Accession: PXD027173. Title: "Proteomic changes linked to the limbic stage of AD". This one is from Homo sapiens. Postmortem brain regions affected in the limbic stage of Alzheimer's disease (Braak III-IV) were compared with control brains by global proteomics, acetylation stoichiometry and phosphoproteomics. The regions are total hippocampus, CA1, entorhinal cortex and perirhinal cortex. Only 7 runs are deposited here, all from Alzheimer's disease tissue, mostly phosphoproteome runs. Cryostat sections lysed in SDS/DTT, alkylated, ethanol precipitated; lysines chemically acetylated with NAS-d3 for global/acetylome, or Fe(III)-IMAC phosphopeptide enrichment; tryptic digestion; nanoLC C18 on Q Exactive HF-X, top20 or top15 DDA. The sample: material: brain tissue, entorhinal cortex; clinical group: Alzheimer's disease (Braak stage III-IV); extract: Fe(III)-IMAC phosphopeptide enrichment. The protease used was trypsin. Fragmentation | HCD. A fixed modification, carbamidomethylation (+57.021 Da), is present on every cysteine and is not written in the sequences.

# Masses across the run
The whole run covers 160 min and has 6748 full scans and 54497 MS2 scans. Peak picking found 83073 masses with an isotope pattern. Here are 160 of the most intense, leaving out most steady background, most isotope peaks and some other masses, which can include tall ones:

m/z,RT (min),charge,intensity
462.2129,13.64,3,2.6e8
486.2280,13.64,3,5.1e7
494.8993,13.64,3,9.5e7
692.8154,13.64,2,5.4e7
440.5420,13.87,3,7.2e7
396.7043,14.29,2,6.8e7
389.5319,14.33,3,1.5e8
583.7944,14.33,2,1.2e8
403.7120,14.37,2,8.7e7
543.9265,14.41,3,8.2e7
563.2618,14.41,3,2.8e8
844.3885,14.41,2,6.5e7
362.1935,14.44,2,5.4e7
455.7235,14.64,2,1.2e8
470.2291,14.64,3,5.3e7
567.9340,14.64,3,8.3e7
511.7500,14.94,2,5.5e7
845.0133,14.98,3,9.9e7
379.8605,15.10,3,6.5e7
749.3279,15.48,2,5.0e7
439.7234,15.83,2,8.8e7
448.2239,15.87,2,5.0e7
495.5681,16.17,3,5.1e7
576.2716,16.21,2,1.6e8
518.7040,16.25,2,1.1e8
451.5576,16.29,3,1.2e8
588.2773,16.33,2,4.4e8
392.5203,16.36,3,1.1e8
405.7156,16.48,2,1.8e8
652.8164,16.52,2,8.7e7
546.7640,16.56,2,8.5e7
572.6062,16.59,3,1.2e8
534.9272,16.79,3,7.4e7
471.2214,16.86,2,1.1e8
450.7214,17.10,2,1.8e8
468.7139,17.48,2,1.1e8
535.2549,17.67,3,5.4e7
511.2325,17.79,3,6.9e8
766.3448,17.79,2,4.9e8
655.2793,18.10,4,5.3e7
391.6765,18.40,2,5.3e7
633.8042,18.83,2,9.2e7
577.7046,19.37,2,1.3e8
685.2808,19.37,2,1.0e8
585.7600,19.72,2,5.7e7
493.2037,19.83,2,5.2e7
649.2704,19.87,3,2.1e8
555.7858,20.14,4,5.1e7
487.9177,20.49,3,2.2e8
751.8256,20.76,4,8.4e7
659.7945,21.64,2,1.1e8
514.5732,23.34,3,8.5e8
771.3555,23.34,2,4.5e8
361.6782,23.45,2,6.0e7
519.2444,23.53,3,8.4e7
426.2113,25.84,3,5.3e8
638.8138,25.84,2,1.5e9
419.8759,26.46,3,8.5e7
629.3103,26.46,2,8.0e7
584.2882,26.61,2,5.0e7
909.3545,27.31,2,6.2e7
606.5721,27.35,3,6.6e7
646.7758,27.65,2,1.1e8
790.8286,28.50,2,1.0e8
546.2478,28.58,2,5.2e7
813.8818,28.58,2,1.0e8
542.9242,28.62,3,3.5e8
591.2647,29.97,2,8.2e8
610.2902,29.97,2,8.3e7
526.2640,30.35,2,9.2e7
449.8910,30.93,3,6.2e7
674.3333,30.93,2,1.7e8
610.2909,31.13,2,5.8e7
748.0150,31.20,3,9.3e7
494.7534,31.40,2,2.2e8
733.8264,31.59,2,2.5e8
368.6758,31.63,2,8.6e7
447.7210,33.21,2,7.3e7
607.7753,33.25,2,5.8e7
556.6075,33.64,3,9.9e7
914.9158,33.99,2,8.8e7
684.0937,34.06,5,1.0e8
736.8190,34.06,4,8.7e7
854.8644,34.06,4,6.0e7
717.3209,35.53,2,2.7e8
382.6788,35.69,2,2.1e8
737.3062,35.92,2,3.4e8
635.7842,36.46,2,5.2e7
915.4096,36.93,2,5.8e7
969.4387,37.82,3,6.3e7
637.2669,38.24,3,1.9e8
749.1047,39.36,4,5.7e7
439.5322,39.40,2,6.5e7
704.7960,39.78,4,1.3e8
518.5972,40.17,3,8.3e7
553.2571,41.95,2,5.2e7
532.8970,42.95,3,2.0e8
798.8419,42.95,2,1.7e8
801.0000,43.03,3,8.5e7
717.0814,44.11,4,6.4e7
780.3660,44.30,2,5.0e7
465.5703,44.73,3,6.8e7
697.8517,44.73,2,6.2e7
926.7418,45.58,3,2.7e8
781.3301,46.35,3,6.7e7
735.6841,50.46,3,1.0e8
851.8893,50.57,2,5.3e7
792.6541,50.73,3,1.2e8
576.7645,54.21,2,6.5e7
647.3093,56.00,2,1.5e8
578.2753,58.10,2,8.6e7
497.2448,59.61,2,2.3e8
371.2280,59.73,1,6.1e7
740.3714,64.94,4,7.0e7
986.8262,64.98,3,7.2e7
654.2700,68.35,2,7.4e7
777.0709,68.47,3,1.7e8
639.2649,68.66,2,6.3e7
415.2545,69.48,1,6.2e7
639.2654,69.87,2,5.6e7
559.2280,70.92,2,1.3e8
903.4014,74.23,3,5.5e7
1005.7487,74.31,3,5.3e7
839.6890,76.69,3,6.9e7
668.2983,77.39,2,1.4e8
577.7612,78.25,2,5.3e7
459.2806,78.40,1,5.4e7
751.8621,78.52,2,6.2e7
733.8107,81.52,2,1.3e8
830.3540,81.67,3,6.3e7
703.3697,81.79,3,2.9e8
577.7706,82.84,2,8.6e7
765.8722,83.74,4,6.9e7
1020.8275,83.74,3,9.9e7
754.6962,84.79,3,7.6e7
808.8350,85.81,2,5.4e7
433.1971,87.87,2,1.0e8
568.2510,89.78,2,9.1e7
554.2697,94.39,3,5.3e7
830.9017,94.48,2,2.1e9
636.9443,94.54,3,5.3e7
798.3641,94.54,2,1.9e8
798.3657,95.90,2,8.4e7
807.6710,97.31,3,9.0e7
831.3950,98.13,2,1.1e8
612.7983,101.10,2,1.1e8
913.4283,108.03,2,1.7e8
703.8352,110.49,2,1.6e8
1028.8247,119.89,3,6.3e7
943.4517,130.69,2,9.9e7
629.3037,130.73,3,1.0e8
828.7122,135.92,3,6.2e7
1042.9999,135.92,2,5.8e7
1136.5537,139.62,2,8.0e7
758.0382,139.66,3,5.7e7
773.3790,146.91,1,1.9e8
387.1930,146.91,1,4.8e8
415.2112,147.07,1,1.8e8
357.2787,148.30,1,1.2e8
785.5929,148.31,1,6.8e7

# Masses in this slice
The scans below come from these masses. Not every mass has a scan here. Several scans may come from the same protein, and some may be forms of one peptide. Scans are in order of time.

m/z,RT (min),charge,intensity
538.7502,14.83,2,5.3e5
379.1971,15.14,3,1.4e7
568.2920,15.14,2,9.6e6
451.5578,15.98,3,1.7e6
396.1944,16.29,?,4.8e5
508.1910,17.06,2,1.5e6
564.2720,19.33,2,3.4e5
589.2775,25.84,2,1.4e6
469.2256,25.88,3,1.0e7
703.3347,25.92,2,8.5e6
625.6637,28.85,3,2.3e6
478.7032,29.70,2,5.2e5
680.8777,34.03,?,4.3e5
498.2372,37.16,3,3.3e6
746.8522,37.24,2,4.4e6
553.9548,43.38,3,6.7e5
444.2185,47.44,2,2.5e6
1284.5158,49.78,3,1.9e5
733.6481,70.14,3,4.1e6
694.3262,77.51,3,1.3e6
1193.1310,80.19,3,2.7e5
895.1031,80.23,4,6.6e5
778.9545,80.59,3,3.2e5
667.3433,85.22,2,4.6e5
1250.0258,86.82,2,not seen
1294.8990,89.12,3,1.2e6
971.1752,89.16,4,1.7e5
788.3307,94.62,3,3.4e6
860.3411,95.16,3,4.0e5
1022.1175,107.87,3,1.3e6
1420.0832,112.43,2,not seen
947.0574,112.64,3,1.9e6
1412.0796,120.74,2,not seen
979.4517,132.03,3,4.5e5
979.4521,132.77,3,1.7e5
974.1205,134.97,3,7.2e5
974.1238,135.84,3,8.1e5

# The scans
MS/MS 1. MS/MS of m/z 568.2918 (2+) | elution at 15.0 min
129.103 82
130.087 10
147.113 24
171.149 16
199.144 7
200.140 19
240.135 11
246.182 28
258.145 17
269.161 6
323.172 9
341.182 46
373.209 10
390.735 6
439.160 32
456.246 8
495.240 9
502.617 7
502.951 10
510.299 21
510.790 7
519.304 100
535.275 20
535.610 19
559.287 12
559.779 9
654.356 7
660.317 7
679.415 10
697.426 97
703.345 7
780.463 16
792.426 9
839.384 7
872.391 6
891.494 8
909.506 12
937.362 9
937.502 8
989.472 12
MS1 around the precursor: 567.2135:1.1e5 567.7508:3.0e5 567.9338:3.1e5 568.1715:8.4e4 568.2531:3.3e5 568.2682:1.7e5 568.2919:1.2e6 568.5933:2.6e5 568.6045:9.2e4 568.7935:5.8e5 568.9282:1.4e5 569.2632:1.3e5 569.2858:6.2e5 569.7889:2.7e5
Match: KET[+79.9663]PPKEVK
Probability: 99%
Source protein: Microtubule-associated protein 1B (MAP1B, P46821)
Marked peaks:
mz,ion
129.10,y1-18
130.09,y1-17
147.11,y1
240.14,b2-18
246.18,y2
258.15,b2
341.18,b3-98
390.74,y7-98(2+)
439.16,b3
495.24,b8(2+)
519.30,precursor-98(2+)
559.29,precursor-18(2+)
559.78,precursor-17(2+)
679.42,y6-18
697.43,y6
780.46,y7-98
792.43,b7-98
872.39,b7-18
891.49,b8-98
909.51,y8-98
989.47,b8

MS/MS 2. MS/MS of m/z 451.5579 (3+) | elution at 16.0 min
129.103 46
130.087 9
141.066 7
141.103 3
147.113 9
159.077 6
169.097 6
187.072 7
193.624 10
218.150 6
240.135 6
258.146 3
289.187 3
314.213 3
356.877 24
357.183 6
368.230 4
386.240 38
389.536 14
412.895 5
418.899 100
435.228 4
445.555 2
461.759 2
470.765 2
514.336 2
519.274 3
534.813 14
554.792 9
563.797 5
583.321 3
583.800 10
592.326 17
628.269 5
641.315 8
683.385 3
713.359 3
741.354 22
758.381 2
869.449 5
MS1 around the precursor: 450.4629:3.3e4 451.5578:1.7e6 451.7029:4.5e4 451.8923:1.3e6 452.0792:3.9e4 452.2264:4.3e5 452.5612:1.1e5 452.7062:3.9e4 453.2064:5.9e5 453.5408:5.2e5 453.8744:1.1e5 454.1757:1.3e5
Match: ADSRES[+79.9663]LKPAAK
Probability: 75%
Could also be: ADS[+79.9663]RESLKPAAK, probability 25%
Too few site-determining ions to place the modification firmly.
Source protein: Microtubule-associated protein 1B (MAP1B, P46821)
Marked peaks (top candidate):
mz,ion
129.10,y1-18
130.09,y1-17
141.10,PA-28 internal
147.11,y1
159.08,a2
169.10,PA internal
187.07,b2
193.62,y4(2+)
218.15,y2
240.14,PAA internal
289.19,y3
314.21,y6(2+)
368.23,y4-18
386.24,y4
389.54,y10(3+)
418.90,precursor-98(3+)
435.23,b8-98(2+)
445.56,precursor-18(3+)
514.34,y5
519.27,b10-98(2+)
534.81,y10-98(2+)
554.79,b11-98(2+)
583.80,y10(2+)
592.33,y11-98(2+)
628.27,b6-98
641.32,y11(2+)
741.35,b7-98
869.45,b8-98

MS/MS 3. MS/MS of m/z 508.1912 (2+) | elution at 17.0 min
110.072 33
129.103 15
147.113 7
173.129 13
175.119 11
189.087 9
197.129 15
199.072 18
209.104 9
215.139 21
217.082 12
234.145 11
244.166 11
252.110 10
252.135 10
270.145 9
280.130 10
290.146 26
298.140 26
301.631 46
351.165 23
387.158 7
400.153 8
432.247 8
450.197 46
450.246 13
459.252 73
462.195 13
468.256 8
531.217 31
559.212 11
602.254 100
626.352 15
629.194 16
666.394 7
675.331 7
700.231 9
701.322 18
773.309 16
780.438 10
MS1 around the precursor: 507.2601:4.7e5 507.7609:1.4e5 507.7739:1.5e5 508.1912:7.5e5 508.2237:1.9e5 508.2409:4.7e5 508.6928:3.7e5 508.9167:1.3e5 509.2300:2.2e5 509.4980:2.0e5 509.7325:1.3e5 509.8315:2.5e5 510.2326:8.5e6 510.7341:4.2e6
Match: ESVAS[+79.9663]GDDR
Probability: 99%
Source protein: Microtubule-associated protein 1B (MAP1B, P46821)
Marked peaks:
mz,ion
175.12,y1
189.09,a2
199.07,b2-18
217.08,b2
290.15,y2
298.14,b3-18
301.63,y6-98(2+)
351.17,y7-98(2+)
400.15,y7(2+)
462.20,y4
531.22,y5-98
602.25,y6-98
629.19,y5
700.23,y6
701.32,y7-98

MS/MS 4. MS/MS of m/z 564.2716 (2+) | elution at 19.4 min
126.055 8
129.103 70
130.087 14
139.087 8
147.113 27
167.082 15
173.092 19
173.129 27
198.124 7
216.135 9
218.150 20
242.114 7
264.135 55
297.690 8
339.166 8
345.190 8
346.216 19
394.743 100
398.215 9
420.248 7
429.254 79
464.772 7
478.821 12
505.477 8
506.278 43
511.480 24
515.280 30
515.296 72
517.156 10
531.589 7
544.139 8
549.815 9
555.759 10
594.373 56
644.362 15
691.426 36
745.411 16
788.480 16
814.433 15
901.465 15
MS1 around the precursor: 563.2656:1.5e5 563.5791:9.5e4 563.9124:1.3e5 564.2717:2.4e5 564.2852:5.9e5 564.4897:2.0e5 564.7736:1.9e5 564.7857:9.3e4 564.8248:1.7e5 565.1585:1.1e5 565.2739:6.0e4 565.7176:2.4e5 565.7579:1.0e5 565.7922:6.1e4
Match: KSS[+79.9663]TPLSEAK
Probability: 90%
Could also be: KSST[+79.9663]PLSEAK, probability 5%
Too few site-determining ions to place the modification firmly.
Source protein: Microtubule-associated protein 1B (MAP1B, P46821)
Marked peaks (top candidate):
mz,ion
129.10,y1-18
130.09,y1-17
147.11,y1
198.12,b2-18
216.14,b2
218.15,y2
515.28,precursor-98(2+)
555.76,precursor-17(2+)
644.36,y6
745.41,y7
814.43,y8-98
901.47,y9-98

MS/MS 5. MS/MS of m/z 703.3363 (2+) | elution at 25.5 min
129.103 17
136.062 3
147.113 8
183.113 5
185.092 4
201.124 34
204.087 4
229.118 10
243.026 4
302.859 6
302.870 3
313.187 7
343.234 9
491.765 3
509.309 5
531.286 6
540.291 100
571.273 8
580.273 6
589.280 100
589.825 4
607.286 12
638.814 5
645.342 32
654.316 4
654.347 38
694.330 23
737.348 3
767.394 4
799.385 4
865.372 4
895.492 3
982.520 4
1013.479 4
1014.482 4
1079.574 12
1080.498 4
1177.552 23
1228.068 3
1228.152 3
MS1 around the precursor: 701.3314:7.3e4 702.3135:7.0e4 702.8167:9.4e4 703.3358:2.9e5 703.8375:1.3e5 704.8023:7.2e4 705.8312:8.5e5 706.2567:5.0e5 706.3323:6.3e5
Match: EVPSKEEPS[+79.9663]PVK
Probability: 99%
Source protein: Microtubule-associated protein 1B (MAP1B, P46821)
Marked peaks:
mz,ion
129.10,y1-18
147.11,y1
185.09,PS internal
201.12,a2
229.12,b2
313.19,PSK internal
343.23,y3
491.77,y9-98(2+)
509.31,y5-98
540.29,y10-98(2+)
571.27,PSKEE internal
580.27,y10-18(2+)
589.28,y10(2+)
589.83,y11-98(2+)
607.29,y5
638.81,y11(2+)
654.35,precursor-98(2+)
694.33,precursor-18(2+)
767.39,y7-98
799.39,b7
865.37,y7
895.49,y8-98
982.52,y9-98
1079.57,y10-98
1080.50,y9
1177.55,y10

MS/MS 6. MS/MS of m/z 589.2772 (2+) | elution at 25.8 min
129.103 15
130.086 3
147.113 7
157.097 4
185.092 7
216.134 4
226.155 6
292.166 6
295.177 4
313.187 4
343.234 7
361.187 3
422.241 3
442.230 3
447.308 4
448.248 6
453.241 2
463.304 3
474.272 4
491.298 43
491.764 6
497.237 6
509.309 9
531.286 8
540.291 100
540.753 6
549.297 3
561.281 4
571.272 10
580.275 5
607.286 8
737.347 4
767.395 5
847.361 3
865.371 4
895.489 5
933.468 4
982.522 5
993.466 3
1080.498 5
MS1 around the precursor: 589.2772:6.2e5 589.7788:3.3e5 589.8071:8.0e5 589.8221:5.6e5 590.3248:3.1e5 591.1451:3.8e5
Relative to scan 5, the neutral mass is about 228.12 Da lighter. Recurring here: scan 5's y1, y3, y5, y7 and y9. Shifted by that mass: that scan's b7 to 571.27 (b5 here).
Match: PSKEEPS[+79.9663]PVK
Probability: 99%
Source protein: Microtubule-associated protein 1B (MAP1B, P46821)
Marked peaks:
mz,ion
129.10,y1-18
130.09,y1-17
147.11,y1
157.10,a2
185.09,b2
216.13,SK internal
295.18,b3-18
313.19,b3
343.23,y3
442.23,b4
448.25,y8-98(2+)
491.76,y9-98(2+)
497.24,y8(2+)
509.31,y5-98
540.29,precursor-98(2+)
540.75,y9(2+)
571.27,b5
580.28,precursor-18(2+)
607.29,y5
737.35,b7-98
767.40,y7-98
847.36,y7-18
865.37,y7
895.49,y8-98
933.47,b9-98
982.52,y9-98
993.47,y8
1080.50,y9

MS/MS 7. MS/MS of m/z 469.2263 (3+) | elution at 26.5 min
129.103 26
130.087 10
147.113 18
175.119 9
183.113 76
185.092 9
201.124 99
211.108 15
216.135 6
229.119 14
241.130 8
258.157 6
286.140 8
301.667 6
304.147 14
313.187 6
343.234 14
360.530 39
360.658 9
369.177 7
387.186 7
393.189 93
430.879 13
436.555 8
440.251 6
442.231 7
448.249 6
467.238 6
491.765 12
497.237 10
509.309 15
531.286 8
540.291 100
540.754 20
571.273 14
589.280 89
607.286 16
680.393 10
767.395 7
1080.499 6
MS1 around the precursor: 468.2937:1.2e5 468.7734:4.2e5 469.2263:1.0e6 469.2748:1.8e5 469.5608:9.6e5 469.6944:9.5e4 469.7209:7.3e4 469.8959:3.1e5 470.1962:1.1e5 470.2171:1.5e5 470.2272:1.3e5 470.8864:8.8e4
The same neutral mass as scan 5, at another charge. Shared peaks include scan 5's b2, y1, y3, y5, y9 and y10(2+).
Match: EVPSKEEPS[+79.9663]PVK
Probability: 99%
Source protein: Microtubule-associated protein 1B (MAP1B, P46821)
Marked peaks:
mz,ion
129.10,y1-18
130.09,y1-17
147.11,y1
185.09,PS internal
201.12,a2
211.11,b2-18
216.14,SK internal
229.12,b2
304.15,y5(2+)
313.19,PSK internal
343.23,y3
369.18,KEE-18 internal
387.19,KEE internal
393.19,y10(3+)
442.23,PSKE internal
448.25,y8-98(2+)
491.77,y9-98(2+)
497.24,y8(2+)
509.31,y5-98
540.29,y10-98(2+)
540.75,y9(2+)
571.27,PSKEE internal
589.28,y10(2+)
607.29,y5
767.40,y7-98
1080.50,y9

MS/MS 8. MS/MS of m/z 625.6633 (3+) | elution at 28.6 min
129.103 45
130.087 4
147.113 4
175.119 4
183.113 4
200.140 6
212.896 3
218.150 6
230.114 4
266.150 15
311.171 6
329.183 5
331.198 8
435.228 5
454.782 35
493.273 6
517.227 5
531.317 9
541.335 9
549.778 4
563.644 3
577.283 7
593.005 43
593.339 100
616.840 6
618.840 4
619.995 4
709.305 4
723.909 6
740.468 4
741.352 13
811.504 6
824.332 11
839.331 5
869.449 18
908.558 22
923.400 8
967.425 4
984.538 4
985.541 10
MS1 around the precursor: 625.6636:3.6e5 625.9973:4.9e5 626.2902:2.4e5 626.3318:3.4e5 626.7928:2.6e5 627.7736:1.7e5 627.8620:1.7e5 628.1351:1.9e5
Match: ADS[+79.9663]RESLKPAAKPLPSK
Probability: 50%
Could also be: ADSRES[+79.9663]LKPAAKPLPSK, probability 40%
Too few site-determining ions to place the modification firmly.
Source protein: Microtubule-associated protein 1B (MAP1B, P46821)
Marked peaks (top candidate):
mz,ion
129.10,y1-18
130.09,y1-17
147.11,y1
200.14,AK internal
331.20,y3
435.23,b8-98(2+)
454.78,y9(2+)
541.34,y5
563.64,y15(3+)
593.01,precursor-98(3+)
618.84,b12-98(2+)
723.91,b14-98(2+)
740.47,y7
741.35,b7-98
811.50,y8
839.33,b7
869.45,b8-98
908.56,y9
967.43,b8

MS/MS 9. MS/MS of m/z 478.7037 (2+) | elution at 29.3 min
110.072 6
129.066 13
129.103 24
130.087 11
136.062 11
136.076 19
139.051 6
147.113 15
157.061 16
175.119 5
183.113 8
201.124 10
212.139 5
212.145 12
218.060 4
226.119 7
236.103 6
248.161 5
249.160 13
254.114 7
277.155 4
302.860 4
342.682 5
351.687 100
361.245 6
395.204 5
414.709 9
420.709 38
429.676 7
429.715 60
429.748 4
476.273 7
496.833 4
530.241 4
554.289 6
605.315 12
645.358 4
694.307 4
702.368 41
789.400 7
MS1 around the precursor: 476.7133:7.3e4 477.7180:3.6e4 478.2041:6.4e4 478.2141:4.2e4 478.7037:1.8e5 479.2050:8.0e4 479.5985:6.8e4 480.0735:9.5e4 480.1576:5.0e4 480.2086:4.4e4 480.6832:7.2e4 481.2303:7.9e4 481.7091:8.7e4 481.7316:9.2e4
Match: S[+79.9663]SPEDLTK
Probability: 80%
Could also be: SS[+79.9663]PEDLTK, probability 20%
Too few site-determining ions to place the modification firmly.
Source protein: Microtubule-associated protein 1B (MAP1B, P46821)
Marked peaks (top candidate):
mz,ion
129.10,y1-18
130.09,y1-17
147.11,y1
157.06,b2-98
248.16,y2
254.11,b3-98
342.68,y6-18(2+)
351.69,y6(2+)
361.25,y3
395.20,y7(2+)
429.72,precursor-98(2+)
476.27,y4
605.32,y5
702.37,y6
789.40,y7

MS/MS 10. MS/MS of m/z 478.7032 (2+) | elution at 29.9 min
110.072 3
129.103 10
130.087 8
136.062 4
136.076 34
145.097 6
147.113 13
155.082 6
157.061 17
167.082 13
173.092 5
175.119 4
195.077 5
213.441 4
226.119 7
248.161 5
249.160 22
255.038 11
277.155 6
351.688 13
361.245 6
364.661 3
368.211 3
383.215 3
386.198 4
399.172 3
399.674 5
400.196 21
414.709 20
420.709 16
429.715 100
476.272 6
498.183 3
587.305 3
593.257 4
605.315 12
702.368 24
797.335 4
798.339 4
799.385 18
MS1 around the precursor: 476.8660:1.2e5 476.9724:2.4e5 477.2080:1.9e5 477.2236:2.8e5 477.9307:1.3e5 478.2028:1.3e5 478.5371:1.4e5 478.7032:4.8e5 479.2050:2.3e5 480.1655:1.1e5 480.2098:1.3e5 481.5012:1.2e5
Match: SS[+79.9663]PEDLTK
Probability: 95%
Source protein: Microtubule-associated protein 1B (MAP1B, P46821)
Marked peaks:
mz,ion
129.10,y1-18
130.09,y1-17
147.11,y1
157.06,b2-98
248.16,y2
255.04,b2
351.69,y6(2+)
361.25,y3
386.20,y7-98(2+)
429.72,precursor-98(2+)
476.27,y4
498.18,b5-98
587.31,y5-18
605.32,y5
702.37,y6

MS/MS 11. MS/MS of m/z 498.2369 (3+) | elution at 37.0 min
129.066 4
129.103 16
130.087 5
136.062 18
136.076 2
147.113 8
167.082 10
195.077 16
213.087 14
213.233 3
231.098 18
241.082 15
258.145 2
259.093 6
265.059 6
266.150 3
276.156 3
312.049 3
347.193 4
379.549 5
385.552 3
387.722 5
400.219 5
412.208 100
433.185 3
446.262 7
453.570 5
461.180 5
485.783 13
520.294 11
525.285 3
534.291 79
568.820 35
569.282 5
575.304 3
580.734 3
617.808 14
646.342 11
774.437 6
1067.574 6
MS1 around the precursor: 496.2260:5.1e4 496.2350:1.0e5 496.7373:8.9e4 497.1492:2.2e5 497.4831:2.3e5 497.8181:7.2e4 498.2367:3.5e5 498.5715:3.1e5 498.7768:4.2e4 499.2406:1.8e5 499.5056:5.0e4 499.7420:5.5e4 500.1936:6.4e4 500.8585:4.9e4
Match: EEPS[+79.9663]PVKAEVAEK
Probability: 99%
Source protein: Microtubule-associated protein 1B (MAP1B, P46821)
Marked peaks:
mz,ion
129.10,y1-18
130.09,y1-17
147.11,y1
231.10,a2
241.08,b2-18
258.15,y2-18
259.09,b2
276.16,y2
347.19,y3
387.72,y7(2+)
412.21,y11(3+)
446.26,y4
461.18,PS[+79.9663]PV internal
485.78,y9(2+)
520.29,y10-98(2+)
568.82,y11-98(2+)
569.28,y10(2+)
575.30,y5
617.81,y11(2+)
646.34,y6
774.44,y7

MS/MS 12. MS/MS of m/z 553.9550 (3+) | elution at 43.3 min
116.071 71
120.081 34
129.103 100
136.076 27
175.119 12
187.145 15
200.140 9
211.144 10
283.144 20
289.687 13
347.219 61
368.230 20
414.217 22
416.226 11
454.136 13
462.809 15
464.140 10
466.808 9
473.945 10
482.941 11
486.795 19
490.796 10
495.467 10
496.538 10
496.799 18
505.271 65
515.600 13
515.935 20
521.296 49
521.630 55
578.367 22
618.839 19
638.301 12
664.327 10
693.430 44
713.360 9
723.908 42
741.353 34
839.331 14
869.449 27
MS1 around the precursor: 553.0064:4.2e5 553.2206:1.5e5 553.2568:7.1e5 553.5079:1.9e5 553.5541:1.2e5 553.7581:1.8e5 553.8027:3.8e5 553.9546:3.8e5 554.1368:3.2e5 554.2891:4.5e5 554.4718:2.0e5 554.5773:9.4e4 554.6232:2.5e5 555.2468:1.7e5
Match: ADS[+79.9663]RESLKPAAKPLP
Probability: 50%
Could also be: ADSRES[+79.9663]LKPAAKPLP, probability 40%
Too few site-determining ions to place the modification firmly.
Source protein: Microtubule-associated protein 1B (MAP1B, P46821)
Marked peaks (top candidate):
mz,ion
116.07,y1
211.14,y2-18
347.22,y7(2+)
368.23,KPAA internal
521.30,precursor-98(3+)
521.63,precursor-98(3+) 13C
578.37,PAAKPL internal
618.84,b12-98(2+)
693.43,y7
723.91,b14-98(2+)
741.35,b7-98
839.33,b7
869.45,b8-98

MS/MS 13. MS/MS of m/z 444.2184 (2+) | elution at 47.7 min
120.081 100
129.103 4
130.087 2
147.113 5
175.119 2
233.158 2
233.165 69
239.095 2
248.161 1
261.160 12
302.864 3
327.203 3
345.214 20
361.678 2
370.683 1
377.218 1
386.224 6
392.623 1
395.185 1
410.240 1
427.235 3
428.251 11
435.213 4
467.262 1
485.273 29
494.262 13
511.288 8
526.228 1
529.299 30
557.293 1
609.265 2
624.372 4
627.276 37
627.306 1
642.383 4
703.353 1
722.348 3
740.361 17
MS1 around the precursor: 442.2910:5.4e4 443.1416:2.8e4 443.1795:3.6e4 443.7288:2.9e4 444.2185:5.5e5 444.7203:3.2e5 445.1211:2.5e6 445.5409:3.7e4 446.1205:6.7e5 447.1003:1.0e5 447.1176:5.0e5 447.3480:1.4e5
Match: FLTT[+79.9663]PTK
Probability: 99%
Source protein: Microtubule-associated protein 1B (MAP1B, P46821)
Marked peaks:
mz,ion
120.08,imm. F
129.10,y1-18
130.09,y1-17
147.11,y1
233.17,a2
248.16,y2
261.16,b2
327.20,y3-18
345.21,y3
361.68,y6-18(2+)
370.68,y6(2+)
428.25,y4-98
435.21,precursor-18(2+)
526.23,y4
529.30,y5-98
609.27,y5-18
627.28,y5
642.38,y6-98
722.35,y6-18
740.36,y6

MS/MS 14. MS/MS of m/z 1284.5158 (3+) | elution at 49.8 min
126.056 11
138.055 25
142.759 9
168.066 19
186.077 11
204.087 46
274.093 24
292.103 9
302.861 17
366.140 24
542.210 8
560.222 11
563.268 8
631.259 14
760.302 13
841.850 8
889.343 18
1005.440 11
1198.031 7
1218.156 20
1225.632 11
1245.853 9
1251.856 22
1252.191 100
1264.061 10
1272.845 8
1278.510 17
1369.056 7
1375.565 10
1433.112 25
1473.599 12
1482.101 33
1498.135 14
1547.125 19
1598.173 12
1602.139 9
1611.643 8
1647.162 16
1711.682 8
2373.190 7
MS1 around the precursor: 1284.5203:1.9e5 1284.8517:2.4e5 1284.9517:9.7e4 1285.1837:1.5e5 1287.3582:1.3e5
Match: AETEEAEEPEEDGEEHVCVSASKHS[+79.9663]PTEDEESAK
Probability: 70%
Could also be: AETEEAEEPEEDGEEHVCVSAS[+79.9663]KHSPTEDEESAK, probability 10%; AETEEAEEPEEDGEEHVCVS[+79.9663]ASKHSPTEDEESAK, probability 5%
Too few site-determining ions to place the modification firmly.
Source protein: Microtubule-associated protein 1B (MAP1B, P46821)
Marked peaks (top candidate):
mz,ion
542.21,b5-18
560.22,b5
563.27,y5
631.26,b6
760.30,b7
841.85,y15(2+)
889.34,b8
1005.44,y9
1198.03,y22-98(2+)
1251.86,precursor-98(3+)
1278.51,precursor-18(3+)
1369.06,y24(2+)
1433.11,y26-98(2+)
1473.60,y26-17(2+)
1482.10,y26(2+)
1602.14,y28-18(2+)

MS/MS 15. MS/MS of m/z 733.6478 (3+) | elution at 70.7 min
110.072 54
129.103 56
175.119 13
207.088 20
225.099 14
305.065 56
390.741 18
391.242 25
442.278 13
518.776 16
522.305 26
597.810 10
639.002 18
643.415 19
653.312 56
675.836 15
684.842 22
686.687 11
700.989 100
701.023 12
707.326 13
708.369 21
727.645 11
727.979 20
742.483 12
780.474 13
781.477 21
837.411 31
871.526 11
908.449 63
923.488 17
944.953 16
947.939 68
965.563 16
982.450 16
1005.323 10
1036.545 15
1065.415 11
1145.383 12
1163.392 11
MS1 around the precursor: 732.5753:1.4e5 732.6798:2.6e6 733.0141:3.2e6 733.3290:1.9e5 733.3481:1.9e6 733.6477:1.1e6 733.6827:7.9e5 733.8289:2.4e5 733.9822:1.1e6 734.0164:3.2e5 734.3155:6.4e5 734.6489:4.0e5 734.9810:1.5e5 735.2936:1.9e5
Match: HS[+79.9663]PTEDEESAKAEADAYIR
Probability: 95%
Source protein: Microtubule-associated protein 1B (MAP1B, P46821)
Marked peaks:
mz,ion
110.07,imm. H
175.12,y1
207.09,b2-98
305.07,b2
518.78,y9(2+)
522.31,y4
597.81,y11(2+)
700.99,precursor-98(3+)
708.37,y6
727.65,precursor-18(3+)
727.98,precursor-17(3+)
837.41,y7
908.45,y8
947.94,y17(2+)
982.45,y18-98(2+)
1005.32,b8
1036.55,y9
1065.42,b10-98
1145.38,b10-18
1163.39,b10

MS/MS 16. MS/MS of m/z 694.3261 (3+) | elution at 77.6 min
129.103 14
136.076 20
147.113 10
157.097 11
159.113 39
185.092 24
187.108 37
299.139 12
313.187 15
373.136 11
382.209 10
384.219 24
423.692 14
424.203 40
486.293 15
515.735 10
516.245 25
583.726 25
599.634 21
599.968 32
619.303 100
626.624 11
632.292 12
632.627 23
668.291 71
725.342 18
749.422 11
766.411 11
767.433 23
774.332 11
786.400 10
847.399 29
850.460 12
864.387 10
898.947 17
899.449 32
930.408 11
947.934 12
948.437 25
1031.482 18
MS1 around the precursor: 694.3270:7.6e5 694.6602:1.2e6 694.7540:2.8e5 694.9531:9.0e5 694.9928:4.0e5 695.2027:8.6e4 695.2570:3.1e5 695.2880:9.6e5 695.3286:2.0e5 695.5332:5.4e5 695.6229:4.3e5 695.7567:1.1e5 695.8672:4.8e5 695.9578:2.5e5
Match: VSPSKS[+79.9663]PSLSPSPPS[+79.9663]PLEK
Probability: 25%
Could also be: VSPSKSPSLS[+79.9663]PSPPS[+79.9663]PLEK, probability 20%; VSPSKS[+79.9663]PSLSPS[+79.9663]PPSPLEK, probability 10%; VSPSKSPS[+79.9663]LSPSPPS[+79.9663]PLEK, probability 10%; another sequence or form, probability 35%
Too few site-determining ions to place the modification firmly.
Source protein: Microtubule-associated protein 1B (MAP1B, P46821), if the peptide is right
Marked peaks (top candidate):
mz,ion
129.10,y1-18
147.11,y1
159.11,a2
187.11,b2
313.19,PSK internal
424.20,y7(2+)
486.29,y4
516.25,y9(2+)
632.29,y17(3+)
632.63,y17(3+) 13C
749.42,y7-98
847.40,y7
898.95,y17-98(2+)
899.45,y17-98(2+) 13C
947.93,y17(2+)
948.44,y17(2+) 13C
1031.48,y9

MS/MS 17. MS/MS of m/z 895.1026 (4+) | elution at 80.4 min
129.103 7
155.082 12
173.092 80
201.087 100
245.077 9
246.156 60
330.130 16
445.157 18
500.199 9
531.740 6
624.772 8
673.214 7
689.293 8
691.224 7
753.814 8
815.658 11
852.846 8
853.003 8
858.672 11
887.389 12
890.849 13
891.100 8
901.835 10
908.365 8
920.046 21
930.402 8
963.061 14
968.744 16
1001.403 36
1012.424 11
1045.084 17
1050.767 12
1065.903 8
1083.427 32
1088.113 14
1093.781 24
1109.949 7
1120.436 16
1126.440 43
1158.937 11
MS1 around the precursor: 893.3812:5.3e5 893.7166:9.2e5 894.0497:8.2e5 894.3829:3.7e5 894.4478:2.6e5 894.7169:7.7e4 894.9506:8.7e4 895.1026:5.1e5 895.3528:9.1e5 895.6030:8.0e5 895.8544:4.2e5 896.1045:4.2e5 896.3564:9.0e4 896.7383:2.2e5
Match: AEEDMDEAIEKGEAEQS[+79.9663]EEEADEEDKAEDAR
Probability: 99%
Source protein: Microtubule-associated protein 1B (MAP1B, P46821)
Marked peaks:
mz,ion
173.09,a2
201.09,b2
245.08,ED internal
246.16,y2
330.13,b3
445.16,b4
531.74,y9(2+)
624.77,y11(2+)
673.21,b6-18
689.29,y12(2+)
691.22,b6
753.81,y13(2+)
815.66,y21(3+)
852.85,y15-98(2+)
858.67,y22(3+)
890.85,precursor-17(4+)
891.10,precursor-17(4+) 13C
901.84,y15(2+)
920.05,y24(3+)
963.06,y25(3+)
1001.40,y26(3+)
1045.08,y27(3+)
1065.90,y18(2+)
1083.43,y28(3+)
1109.95,y20-98(2+)
1126.44,y29(3+)
1158.94,y20(2+)

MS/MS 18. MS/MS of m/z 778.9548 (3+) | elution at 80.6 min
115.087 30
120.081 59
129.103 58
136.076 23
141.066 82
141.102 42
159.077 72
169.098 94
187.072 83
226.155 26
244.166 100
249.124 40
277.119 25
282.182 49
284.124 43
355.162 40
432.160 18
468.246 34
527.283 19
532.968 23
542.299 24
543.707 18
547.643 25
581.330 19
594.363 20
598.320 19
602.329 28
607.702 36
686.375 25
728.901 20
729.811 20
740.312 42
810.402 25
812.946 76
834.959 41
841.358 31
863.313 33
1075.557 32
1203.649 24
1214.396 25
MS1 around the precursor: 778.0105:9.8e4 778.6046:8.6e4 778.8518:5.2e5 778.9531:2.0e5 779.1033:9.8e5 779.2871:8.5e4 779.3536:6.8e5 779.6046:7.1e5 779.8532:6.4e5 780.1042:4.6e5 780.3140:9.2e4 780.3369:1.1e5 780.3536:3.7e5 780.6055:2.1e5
Match: FEDEGAGFEES[+79.9663]SETGDYEEK
Probability: 30%
Could also be: FEDEGAGFEESS[+79.9663]ETGDYEEK, probability 30%; another sequence or form, probability 40%
Too few site-determining ions to place the modification firmly.
Source protein: Microtubule-associated protein 1B (MAP1B, P46821), if the peptide is right
Marked peaks (top candidate):
mz,ion
120.08,imm. F
129.10,y1-18
136.08,imm. Y
249.12,a2
277.12,b2
740.31,y6
841.36,y7

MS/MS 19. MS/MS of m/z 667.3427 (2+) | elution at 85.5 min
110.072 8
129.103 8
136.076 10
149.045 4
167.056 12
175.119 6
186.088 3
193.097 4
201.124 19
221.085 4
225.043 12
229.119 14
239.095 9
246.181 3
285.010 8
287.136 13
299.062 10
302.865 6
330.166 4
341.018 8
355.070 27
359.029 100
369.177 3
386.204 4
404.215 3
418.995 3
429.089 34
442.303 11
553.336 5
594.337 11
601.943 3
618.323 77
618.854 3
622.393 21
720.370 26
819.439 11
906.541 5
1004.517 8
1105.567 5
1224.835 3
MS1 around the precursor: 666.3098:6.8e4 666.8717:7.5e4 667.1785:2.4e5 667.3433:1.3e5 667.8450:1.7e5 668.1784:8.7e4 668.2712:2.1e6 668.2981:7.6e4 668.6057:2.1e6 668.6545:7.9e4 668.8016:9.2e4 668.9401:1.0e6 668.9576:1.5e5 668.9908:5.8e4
Match: DLTGQVPT[+79.9663]PVVK
Probability: 99%
Source protein: Microtubule-associated protein 1B (MAP1B, P46821)
Marked peaks:
mz,ion
129.10,y1-18
201.12,a2
229.12,b2
246.18,y2
287.14,TGQ internal
330.17,b3
369.18,b4-18
386.20,TGQV internal
442.30,y4
622.39,y6-98
720.37,y6
819.44,y7
906.54,y9-98
1004.52,y9
1105.57,y10

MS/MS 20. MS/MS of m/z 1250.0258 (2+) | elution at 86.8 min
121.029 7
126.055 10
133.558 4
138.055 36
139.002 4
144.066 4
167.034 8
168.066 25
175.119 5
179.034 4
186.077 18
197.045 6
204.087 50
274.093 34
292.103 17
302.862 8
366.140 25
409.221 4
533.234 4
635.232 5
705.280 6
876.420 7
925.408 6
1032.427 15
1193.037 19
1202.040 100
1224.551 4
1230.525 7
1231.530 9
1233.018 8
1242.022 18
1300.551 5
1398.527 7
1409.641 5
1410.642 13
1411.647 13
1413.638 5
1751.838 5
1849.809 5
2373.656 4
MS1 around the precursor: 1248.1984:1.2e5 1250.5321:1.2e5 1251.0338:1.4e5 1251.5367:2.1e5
Match: DYNASASTIS[+79.9663]PPSSMEEDKFSR
Probability: 30%
Could also be: DYNAS[+79.9663]ASTISPPSSMEEDKFSR, probability 10%; DY[+79.9663]NASASTISPPSSMEEDKFSR, probability 5%; DYNASAS[+79.9663]TISPPSSMEEDKFSR, probability 5%; another sequence or form, probability 50%
Too few site-determining ions to place the modification firmly.
Source protein: Microtubule-associated protein 1B (MAP1B, P46821), if the peptide is right
Marked peaks (top candidate):
mz,ion
175.12,y1
409.22,y3
1409.64,y12

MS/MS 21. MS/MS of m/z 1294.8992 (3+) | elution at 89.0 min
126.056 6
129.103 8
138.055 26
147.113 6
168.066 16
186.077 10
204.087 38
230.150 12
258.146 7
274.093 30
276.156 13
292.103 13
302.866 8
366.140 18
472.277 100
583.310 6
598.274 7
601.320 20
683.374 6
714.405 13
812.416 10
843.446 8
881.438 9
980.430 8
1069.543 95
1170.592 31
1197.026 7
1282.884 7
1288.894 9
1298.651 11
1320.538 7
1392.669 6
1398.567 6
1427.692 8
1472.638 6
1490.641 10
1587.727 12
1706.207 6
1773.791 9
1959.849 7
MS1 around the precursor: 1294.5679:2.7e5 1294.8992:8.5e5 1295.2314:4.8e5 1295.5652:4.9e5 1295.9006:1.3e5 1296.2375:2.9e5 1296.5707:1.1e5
Match: EVTKGPAES[+79.9663]PDEGITTTEGEGECEQTPEELEPVEK via the M+1 peak
Probability: 98%
Source protein: Microtubule-associated protein 1B (MAP1B, P46821)
Marked peaks:
mz,ion
129.10,y1-18
147.11,y1
230.15,TK internal
258.15,b5(2+)
276.16,y2
472.28,y4
583.31,y5-18
598.27,PEELE internal
601.32,y5
683.37,b7
714.41,y6
812.42,b8
843.45,y7
881.44,b9-98
980.43,y17(2+)
1069.54,y9
1170.59,y10
1288.89,precursor-17(3+)
1298.65,y11
1320.54,b12
1392.67,b14-98
1398.57,b26-17(2+)
1427.69,y12
1472.64,b14-18
1490.64,b14
1587.73,y13
1773.79,y15
1959.85,y17

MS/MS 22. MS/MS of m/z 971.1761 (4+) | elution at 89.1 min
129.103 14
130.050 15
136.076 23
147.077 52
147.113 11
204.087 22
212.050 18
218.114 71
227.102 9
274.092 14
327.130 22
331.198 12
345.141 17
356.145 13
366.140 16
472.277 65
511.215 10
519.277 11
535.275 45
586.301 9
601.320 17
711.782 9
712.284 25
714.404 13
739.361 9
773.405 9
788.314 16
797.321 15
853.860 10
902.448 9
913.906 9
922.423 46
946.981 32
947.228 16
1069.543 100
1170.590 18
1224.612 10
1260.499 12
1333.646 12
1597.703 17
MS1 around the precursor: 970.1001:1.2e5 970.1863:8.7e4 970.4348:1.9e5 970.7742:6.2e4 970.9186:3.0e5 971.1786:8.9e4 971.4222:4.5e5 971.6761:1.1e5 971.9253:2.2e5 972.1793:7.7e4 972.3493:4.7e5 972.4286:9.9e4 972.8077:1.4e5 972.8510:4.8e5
Match: EVTKGPAES[+79.9663]PDEGITTTEGEGECEQTPEELEPVEK
Probability: 45%
Could also be: EVT[+79.9663]KGPAESPDEGITTTEGEGECEQTPEELEPVEK, probability 5%; another sequence or form, probability 50%
Too few site-determining ions to place the modification firmly.
Source protein: Microtubule-associated protein 1B (MAP1B, P46821), if the peptide is right
Marked peaks (top candidate):
mz,ion
129.10,y1-18
147.11,y1
356.15,PEE internal
472.28,y4
535.28,y9(2+)
601.32,y5
714.40,y6
1069.54,y9
1170.59,y10

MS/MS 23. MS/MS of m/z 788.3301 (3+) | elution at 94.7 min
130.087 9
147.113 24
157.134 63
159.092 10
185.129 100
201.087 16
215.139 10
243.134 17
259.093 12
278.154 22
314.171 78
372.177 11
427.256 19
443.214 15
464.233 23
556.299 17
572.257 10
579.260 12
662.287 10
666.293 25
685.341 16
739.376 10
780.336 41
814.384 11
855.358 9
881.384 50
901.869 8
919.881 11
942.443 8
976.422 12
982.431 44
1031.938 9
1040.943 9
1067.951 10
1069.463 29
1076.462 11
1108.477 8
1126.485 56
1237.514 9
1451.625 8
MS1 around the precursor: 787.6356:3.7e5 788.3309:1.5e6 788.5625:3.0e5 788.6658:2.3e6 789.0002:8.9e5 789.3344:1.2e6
Match: IAELEEEQS[+79.9663]QGSTTNSDWMK
Probability: 99%
Source protein: Microtubule-associated protein 1B (MAP1B, P46821)
Marked peaks:
mz,ion
130.09,y1-17
147.11,y1
157.13,a2
159.09,imm. W
185.13,b2
201.09,AE internal
215.14,EL-28 internal
243.13,EL internal
259.09,EE internal
278.15,y2
314.17,b3
372.18,ELE internal
427.26,b4
443.21,AELE internal
464.23,y3
556.30,b5
579.26,y4
662.29,y12-98(2+)
666.29,y5
685.34,b6
780.34,y6
814.38,b7
855.36,y15-98(2+)
881.38,y7
919.88,y16-98(2+)
942.44,b8
976.42,y17-98(2+)
982.43,y8
1040.94,y18-98(2+)
1069.46,y9
1076.46,y19-98(2+)
1108.48,y10-18
1126.49,y10
1451.63,y13-98

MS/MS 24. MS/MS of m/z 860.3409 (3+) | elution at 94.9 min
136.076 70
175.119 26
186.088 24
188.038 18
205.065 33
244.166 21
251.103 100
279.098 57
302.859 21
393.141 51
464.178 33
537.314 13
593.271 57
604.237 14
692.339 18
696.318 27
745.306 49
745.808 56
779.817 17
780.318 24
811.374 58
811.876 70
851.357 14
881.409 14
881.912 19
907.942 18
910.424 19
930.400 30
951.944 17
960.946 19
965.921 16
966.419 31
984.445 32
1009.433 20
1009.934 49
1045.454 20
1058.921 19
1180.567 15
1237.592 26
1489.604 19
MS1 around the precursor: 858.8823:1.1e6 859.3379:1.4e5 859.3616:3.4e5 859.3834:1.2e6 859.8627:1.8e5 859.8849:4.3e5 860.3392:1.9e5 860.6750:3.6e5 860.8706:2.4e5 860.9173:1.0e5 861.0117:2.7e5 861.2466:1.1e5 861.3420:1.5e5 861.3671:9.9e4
Match: DYNASASTIS[+79.9663]PPSS[+79.9663]MEEDKFSR
Probability: 45%
Could also be: DYNASASTIS[+79.9663]PPS[+79.9663]SMEEDKFSR, probability 40%
Too few site-determining ions to place the modification firmly.
Source protein: Microtubule-associated protein 1B (MAP1B, P46821)
Marked peaks (top candidate):
mz,ion
136.08,imm. Y
175.12,y1
186.09,NA internal
251.10,a2
279.10,b2
393.14,b3
464.18,b4
537.31,y4
604.24,b6-18
696.32,y12-98(2+)
745.31,y12(2+)
745.81,y12(2+) 13C
779.82,y13-98(2+)
780.32,y13-98(2+) 13C
910.42,y7
930.40,y16-98(2+)
965.92,y17-98(2+)
966.42,y17-98(2+) 13C
1009.43,y18-98(2+)
1489.60,y12

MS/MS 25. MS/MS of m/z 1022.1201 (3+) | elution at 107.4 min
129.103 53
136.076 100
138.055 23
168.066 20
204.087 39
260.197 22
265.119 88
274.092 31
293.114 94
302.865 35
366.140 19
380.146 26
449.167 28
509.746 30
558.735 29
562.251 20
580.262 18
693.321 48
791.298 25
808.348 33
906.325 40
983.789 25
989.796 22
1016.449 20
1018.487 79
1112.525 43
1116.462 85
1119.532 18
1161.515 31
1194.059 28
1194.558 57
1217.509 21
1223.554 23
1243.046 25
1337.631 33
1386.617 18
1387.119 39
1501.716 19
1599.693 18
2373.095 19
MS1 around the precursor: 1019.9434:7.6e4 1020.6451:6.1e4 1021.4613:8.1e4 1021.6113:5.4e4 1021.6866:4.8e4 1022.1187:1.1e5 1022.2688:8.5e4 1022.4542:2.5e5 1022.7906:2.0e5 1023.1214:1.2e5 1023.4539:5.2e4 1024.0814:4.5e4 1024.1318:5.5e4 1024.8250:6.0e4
Match: YESSLYSQEYSKPADVTPLN[+0.9840]GFS[+79.9663]EGSK
Probability: 90%
Source protein: Microtubule-associated protein 1B (MAP1B, P46821)
Marked peaks:
mz,ion
129.10,y1-18
136.08,imm. Y
265.12,a2
293.11,b2
380.15,b3
449.17,b4-18
509.75,y10-98(2+)
558.74,y10(2+)
562.25,b5-18
580.26,b5
693.32,y7-98
791.30,y7
808.35,y8-98
906.33,y8
1016.45,precursor-17(3+)
1018.49,y10-98
1112.53,y21-98(2+)
1116.46,y10
1119.53,y11-98
1161.52,y21(2+)
1194.06,y22-98(2+)
1194.56,y22-98(2+) 13C
1217.51,y11
1243.05,y22(2+)
1337.63,y25-98(2+)
1386.62,y25(2+)
1387.12,y25(2+) 13C
1501.72,y15-98
1599.69,y15

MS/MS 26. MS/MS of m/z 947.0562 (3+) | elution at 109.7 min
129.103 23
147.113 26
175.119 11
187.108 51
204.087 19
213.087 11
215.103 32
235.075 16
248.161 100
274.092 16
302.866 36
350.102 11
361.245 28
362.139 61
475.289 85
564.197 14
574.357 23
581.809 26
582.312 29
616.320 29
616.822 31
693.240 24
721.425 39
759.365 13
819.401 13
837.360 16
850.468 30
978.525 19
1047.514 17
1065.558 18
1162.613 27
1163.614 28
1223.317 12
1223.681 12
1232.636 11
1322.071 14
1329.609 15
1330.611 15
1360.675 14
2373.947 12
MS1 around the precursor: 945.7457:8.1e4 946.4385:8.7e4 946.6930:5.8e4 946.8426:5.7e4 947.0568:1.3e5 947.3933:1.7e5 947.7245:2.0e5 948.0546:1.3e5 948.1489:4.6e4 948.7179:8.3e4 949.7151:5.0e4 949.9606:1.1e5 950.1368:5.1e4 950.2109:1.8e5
Match: DVM[+15.9949]SDETNNEETES[+79.9663]PSQEFVNITK
Probability: 99%
Source protein: Microtubule-associated protein 1B (MAP1B, P46821)
Marked peaks:
mz,ion
129.10,y1-18
147.11,y1
187.11,a2
215.10,b2
235.08,M[+15.9949]S internal
248.16,y2
350.10,M[+15.9949]SD internal
361.25,y3
362.14,b3
475.29,y4
564.20,b5
574.36,y5
581.81,y10(2+)
582.31,y10(2+) 13C
616.32,y11-98(2+)
616.82,y11-98(2+) 13C
693.24,b6
721.43,y6
850.47,y7
978.53,y8
1065.56,y9
1162.61,y10
1163.61,y10 13C
1329.61,y11
1330.61,y11 13C
1360.68,y12-98
2373.95,y20-17

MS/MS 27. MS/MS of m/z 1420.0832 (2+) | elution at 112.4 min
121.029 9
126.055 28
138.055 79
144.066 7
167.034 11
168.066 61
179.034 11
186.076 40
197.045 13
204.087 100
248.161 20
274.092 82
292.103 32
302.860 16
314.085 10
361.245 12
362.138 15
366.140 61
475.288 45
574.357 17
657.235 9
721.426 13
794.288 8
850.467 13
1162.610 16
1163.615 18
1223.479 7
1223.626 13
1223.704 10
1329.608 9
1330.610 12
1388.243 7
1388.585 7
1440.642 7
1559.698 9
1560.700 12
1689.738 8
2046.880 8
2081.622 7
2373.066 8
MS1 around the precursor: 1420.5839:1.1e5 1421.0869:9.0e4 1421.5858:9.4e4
Same neutral mass as scan 26, in a different charge state, but 3 min later. The peaks in common include that scan's y2, y3, y4, y5, y6, y7, y10 and y11.
Match: DVM[+15.9949]SDETNNEETES[+79.9663]PSQEFVNITK
Probability: 90%
Source protein: Microtubule-associated protein 1B (MAP1B, P46821)
Marked peaks:
mz,ion
248.16,y2
361.25,y3
362.14,b3
475.29,y4
574.36,y5
721.43,y6
794.29,b7
850.47,y7
1162.61,y10
1163.62,y10 13C
1329.61,y11
1330.61,y11 13C
1440.64,y12-18
1559.70,y13
1560.70,y13 13C

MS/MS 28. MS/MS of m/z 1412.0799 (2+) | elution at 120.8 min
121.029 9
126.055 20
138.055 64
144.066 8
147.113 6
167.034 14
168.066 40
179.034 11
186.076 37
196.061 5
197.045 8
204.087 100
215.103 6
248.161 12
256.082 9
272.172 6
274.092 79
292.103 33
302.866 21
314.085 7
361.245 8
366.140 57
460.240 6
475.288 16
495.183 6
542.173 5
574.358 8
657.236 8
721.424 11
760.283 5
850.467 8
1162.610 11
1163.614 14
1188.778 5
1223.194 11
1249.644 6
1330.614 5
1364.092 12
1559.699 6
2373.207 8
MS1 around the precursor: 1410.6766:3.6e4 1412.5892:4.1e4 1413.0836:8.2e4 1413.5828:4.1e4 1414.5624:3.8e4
Match: DVMSDETNNEET[+79.9663]ESPSQEFVNITK
Probability: 45%
Could also be: DVMSDETNNEETES[+79.9663]PSQEFVNITK, probability 35%; DVMS[+79.9663]DETNNEETESPSQEFVNITK, probability 5%; another sequence or form, probability 15%
Too few site-determining ions to place the modification firmly.
Source protein: Microtubule-associated protein 1B (MAP1B, P46821)
Marked peaks (top candidate):
mz,ion
147.11,y1
215.10,b2
248.16,y2
361.25,y3
475.29,y4
574.36,y5
721.42,y6
760.28,b7-18
850.47,y7
1162.61,y10
1163.61,y10 13C
1249.64,y11
1559.70,y13

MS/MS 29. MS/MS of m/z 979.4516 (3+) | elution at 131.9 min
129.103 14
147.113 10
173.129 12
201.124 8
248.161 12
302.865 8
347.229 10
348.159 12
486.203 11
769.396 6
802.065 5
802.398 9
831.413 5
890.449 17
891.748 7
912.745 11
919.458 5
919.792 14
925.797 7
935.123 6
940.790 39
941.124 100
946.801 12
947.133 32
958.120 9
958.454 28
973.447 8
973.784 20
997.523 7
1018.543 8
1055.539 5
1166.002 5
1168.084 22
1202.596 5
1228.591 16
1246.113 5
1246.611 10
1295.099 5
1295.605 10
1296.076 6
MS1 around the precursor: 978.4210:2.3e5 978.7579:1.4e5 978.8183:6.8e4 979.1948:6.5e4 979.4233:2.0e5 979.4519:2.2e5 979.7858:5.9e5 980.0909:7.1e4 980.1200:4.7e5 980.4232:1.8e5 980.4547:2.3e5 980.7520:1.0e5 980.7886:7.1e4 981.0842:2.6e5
Match: SLM[+15.9949]SS[+79.9663]PEDLTKDFEELKAEEVDVTK
Probability: 85%
Could also be: another sequence or form, probability 15%
Source protein: Microtubule-associated protein 1B (MAP1B, P46821)
Marked peaks:
mz,ion
129.10,y1-18
147.11,y1
173.13,a2
201.12,b2
248.16,y2
347.23,y3
348.16,b3
890.45,y8
912.75,y23(3+)
946.80,precursor-98(3+)
947.13,precursor-98(3+) 13C
958.12,precursor-64(3+)
958.45,precursor-64(3+) 13C
973.45,precursor-18(3+)
973.78,precursor-17(3+)
997.52,y17(2+)
1018.54,y9
1168.08,y20(2+)
1202.60,y21-98(2+)
1246.11,y22-98(2+)
1246.61,y22-98(2+) 13C
1295.10,y22(2+)
1295.61,y22(2+) 13C

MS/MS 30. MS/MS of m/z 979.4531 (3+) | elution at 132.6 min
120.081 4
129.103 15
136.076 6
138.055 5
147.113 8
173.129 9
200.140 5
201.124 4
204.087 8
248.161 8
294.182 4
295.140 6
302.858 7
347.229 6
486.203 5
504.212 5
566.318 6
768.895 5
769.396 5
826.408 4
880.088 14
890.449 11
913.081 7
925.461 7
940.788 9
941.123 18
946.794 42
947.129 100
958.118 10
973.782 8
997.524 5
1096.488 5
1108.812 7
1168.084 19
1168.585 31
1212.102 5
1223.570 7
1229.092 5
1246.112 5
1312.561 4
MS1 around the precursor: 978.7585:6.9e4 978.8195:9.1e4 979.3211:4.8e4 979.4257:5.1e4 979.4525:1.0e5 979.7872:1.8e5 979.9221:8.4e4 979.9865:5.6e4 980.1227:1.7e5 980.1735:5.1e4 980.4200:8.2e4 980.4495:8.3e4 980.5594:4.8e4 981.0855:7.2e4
The same precursor as scan 29. Shared peaks include scan 29's b2, y1, y2, y3, y8, y17(2+) and y20(2+).
Match: SLM[+15.9949]SS[+79.9663]PEDLTKDFEELKAEEVDVTK
Probability: 70%
Could also be: SLM[+15.9949]S[+79.9663]SPEDLTKDFEELKAEEVDVTK, probability 20%
Too few site-determining ions to place the modification firmly.
Source protein: Microtubule-associated protein 1B (MAP1B, P46821)
Marked peaks (top candidate):
mz,ion
120.08,imm. F
129.10,y1-18
147.11,y1
173.13,a2
201.12,b2
248.16,y2
347.23,y3
504.21,b5-98
566.32,y10(2+)
768.90,y13(2+)
769.40,y13(2+) 13C
826.41,y14(2+)
890.45,y8
946.79,precursor-98(3+)
947.13,precursor-98(3+) 13C
958.12,precursor-64(3+)
973.78,precursor-17(3+)
997.52,y17(2+)
1168.08,y20(2+)
1168.59,y20(2+) 13C
1246.11,y22-98(2+)

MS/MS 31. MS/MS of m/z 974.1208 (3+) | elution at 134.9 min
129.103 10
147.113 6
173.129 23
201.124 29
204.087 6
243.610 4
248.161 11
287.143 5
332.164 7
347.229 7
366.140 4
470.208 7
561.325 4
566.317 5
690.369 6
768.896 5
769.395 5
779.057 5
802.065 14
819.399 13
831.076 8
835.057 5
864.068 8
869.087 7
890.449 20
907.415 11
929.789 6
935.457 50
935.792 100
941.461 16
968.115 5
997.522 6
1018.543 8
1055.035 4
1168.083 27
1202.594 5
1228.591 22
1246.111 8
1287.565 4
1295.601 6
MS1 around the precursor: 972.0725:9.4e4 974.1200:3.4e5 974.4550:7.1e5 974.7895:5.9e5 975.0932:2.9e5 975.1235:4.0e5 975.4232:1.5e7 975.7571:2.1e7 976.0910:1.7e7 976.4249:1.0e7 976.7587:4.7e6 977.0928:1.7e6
Against scan 29, the neutral mass is about 15.99 Da lighter. Shared peaks include scan 29's b2, y1, y2, y3, y8, y9, y17(2+) and y20(2+). Shifted by that mass, divided by the ion's charge: that scan's b3 to 332.16, y23(3+) to 907.42.
Match: SLMSS[+79.9663]PEDLTKDFEELKAEEVDVTK
Probability: 95%
Source protein: Microtubule-associated protein 1B (MAP1B, P46821)
Marked peaks:
mz,ion
129.10,y1-18
147.11,y1
173.13,a2
201.12,b2
248.16,y2
332.16,b3
347.23,y3
561.33,y5
566.32,y10(2+)
690.37,y6
768.90,y13(2+)
769.40,y13(2+) 13C
890.45,y8
907.42,y23(3+)
941.46,precursor-98(3+)
968.12,precursor-18(3+)
997.52,y17(2+)
1018.54,y9
1055.04,y18(2+)
1168.08,y20(2+)
1202.59,y21-98(2+)
1246.11,y22-98(2+)
1287.57,b22(2+)

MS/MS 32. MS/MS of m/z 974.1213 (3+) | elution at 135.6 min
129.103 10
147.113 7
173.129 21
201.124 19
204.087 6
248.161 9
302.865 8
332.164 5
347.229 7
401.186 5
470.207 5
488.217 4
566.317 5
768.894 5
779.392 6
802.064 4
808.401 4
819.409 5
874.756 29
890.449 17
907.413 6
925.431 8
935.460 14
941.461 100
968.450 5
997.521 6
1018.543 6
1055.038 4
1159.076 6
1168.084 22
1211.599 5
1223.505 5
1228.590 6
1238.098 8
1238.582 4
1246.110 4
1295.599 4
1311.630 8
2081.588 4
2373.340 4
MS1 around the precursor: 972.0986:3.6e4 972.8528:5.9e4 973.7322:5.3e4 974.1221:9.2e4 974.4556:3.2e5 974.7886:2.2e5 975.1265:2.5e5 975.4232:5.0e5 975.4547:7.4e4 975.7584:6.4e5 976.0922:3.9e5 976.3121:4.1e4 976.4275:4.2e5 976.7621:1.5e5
Same precursor as scan 31. A modification may sit on another residue here, which would move the fragments between the two sites. Shared peaks include scan 31's y8, y9, y10(2+), y13(2+), y17(2+), y18(2+), y20(2+) and y23(3+).
Match: SLMS[+79.9663]SPEDLTKDFEELKAEEVDVTK
Probability: 75%
Could also be: SLMSS[+79.9663]PEDLTKDFEELKAEEVDVTK, probability 20%
Too few site-determining ions to place the modification firmly.
Source protein: Microtubule-associated protein 1B (MAP1B, P46821)
Marked peaks (top candidate):
mz,ion
129.10,y1-18
147.11,y1
173.13,a2
201.12,b2
248.16,y2
332.16,b3
347.23,y3
401.19,b4-98
488.22,b5-98
566.32,y10(2+)
768.89,y13(2+)
819.41,y7
890.45,y8
907.41,y23(3+)
941.46,precursor-98(3+)
968.45,precursor-17(3+)
997.52,y17(2+)
1018.54,y9
1055.04,y18(2+)
1159.08,y20-18(2+)
1168.08,y20(2+)
1211.60,y21(2+)
1238.58,b22-98(2+)
1246.11,y22-98(2+)
1311.63,y23-98(2+)

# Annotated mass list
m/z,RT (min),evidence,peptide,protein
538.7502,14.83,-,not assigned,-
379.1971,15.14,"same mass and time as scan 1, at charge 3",KET[+79.9663]PPKEVK,MAP1B
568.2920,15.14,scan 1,KET[+79.9663]PPKEVK,MAP1B
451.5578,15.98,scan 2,ADSRES[+79.9663]LKPAAK (site uncertain),MAP1B
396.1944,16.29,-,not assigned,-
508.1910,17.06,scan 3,ESVAS[+79.9663]GDDR,MAP1B
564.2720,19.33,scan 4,KSS[+79.9663]TPLSEAK (site uncertain),MAP1B
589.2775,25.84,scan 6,PSKEEPS[+79.9663]PVK,MAP1B
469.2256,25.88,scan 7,EVPSKEEPS[+79.9663]PVK,MAP1B
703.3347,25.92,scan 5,EVPSKEEPS[+79.9663]PVK,MAP1B
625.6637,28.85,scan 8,ADS[+79.9663]RESLKPAAKPLPSK (site uncertain),MAP1B
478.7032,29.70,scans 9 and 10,SS[+79.9663]PEDLTK,MAP1B
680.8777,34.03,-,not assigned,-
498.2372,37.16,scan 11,EEPS[+79.9663]PVKAEVAEK,MAP1B
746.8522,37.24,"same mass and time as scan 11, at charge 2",EEPS[+79.9663]PVKAEVAEK,MAP1B
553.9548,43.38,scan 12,ADS[+79.9663]RESLKPAAKPLP (site uncertain),MAP1B
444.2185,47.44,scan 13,FLTT[+79.9663]PTK,MAP1B
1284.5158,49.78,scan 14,AETEEAEEPEEDGEEHVCVSASKHS[+79.9663]PTEDEESAK (site uncertain),MAP1B
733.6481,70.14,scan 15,HS[+79.9663]PTEDEESAKAEADAYIR,MAP1B
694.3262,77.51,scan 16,VSPSKS[+79.9663]PSLSPSPPS[+79.9663]PLEK (only a guess),"MAP1B, if the peptide is right"
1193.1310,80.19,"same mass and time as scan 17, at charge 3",AEEDMDEAIEKGEAEQS[+79.9663]EEEADEEDKAEDAR,MAP1B
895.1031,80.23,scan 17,AEEDMDEAIEKGEAEQS[+79.9663]EEEADEEDKAEDAR,MAP1B
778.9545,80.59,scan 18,FEDEGAGFEES[+79.9663]SETGDYEEK (only a guess),"MAP1B, if the peptide is right"
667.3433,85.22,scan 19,DLTGQVPT[+79.9663]PVVK,MAP1B
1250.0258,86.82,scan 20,DYNASASTIS[+79.9663]PPSSMEEDKFSR (only a guess),"MAP1B, if the peptide is right"
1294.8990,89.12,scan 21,EVTKGPAES[+79.9663]PDEGITTTEGEGECEQTPEELEPVEK via the M+1 peak,MAP1B
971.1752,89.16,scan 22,EVTKGPAES[+79.9663]PDEGITTTEGEGECEQTPEELEPVEK (only a guess),"MAP1B, if the peptide is right"
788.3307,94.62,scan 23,IAELEEEQS[+79.9663]QGSTTNSDWMK,MAP1B
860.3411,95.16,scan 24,DYNASASTIS[+79.9663]PPSS[+79.9663]MEEDKFSR (site uncertain),MAP1B
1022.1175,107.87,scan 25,YESSLYSQEYSKPADVTPLN[+0.9840]GFS[+79.9663]EGSK,MAP1B
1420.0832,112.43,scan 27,DVM[+15.9949]SDETNNEETES[+79.9663]PSQEFVNITK,MAP1B
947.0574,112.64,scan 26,DVM[+15.9949]SDETNNEETES[+79.9663]PSQEFVNITK,MAP1B
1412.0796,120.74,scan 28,DVMSDETNNEET[+79.9663]ESPSQEFVNITK (site uncertain),MAP1B
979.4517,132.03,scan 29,SLM[+15.9949]SS[+79.9663]PEDLTKDFEELKAEEVDVTK,MAP1B
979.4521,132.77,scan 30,SLM[+15.9949]SS[+79.9663]PEDLTKDFEELKAEEVDVTK (site uncertain),MAP1B
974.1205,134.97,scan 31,SLMSS[+79.9663]PEDLTKDFEELKAEEVDVTK,MAP1B
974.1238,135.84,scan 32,SLMS[+79.9663]SPEDLTKDFEELKAEEVDVTK (site uncertain),MAP1B

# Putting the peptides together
- Scans 1, 2, 3, 4, 5, 6, 7, 8, 9, 10, 11, 12, 13, 14, 15, 17, 19, 21, 23, 24, 25, 26, 27, 28, 29, 30, 31 and 32: 21 peptides of Microtubule-associated protein 1B (MAP1B, P46821). These scans cover residues 328-347, 520-531, 539-555, 606-623, 702-710, 741-750, 828-852, 883-917, 946-987, 991-1030, 1064-1070, 1141-1191 and 1199-1220 of its 2468 residues. Scans 16, 18, 20 and 22 may belong here too.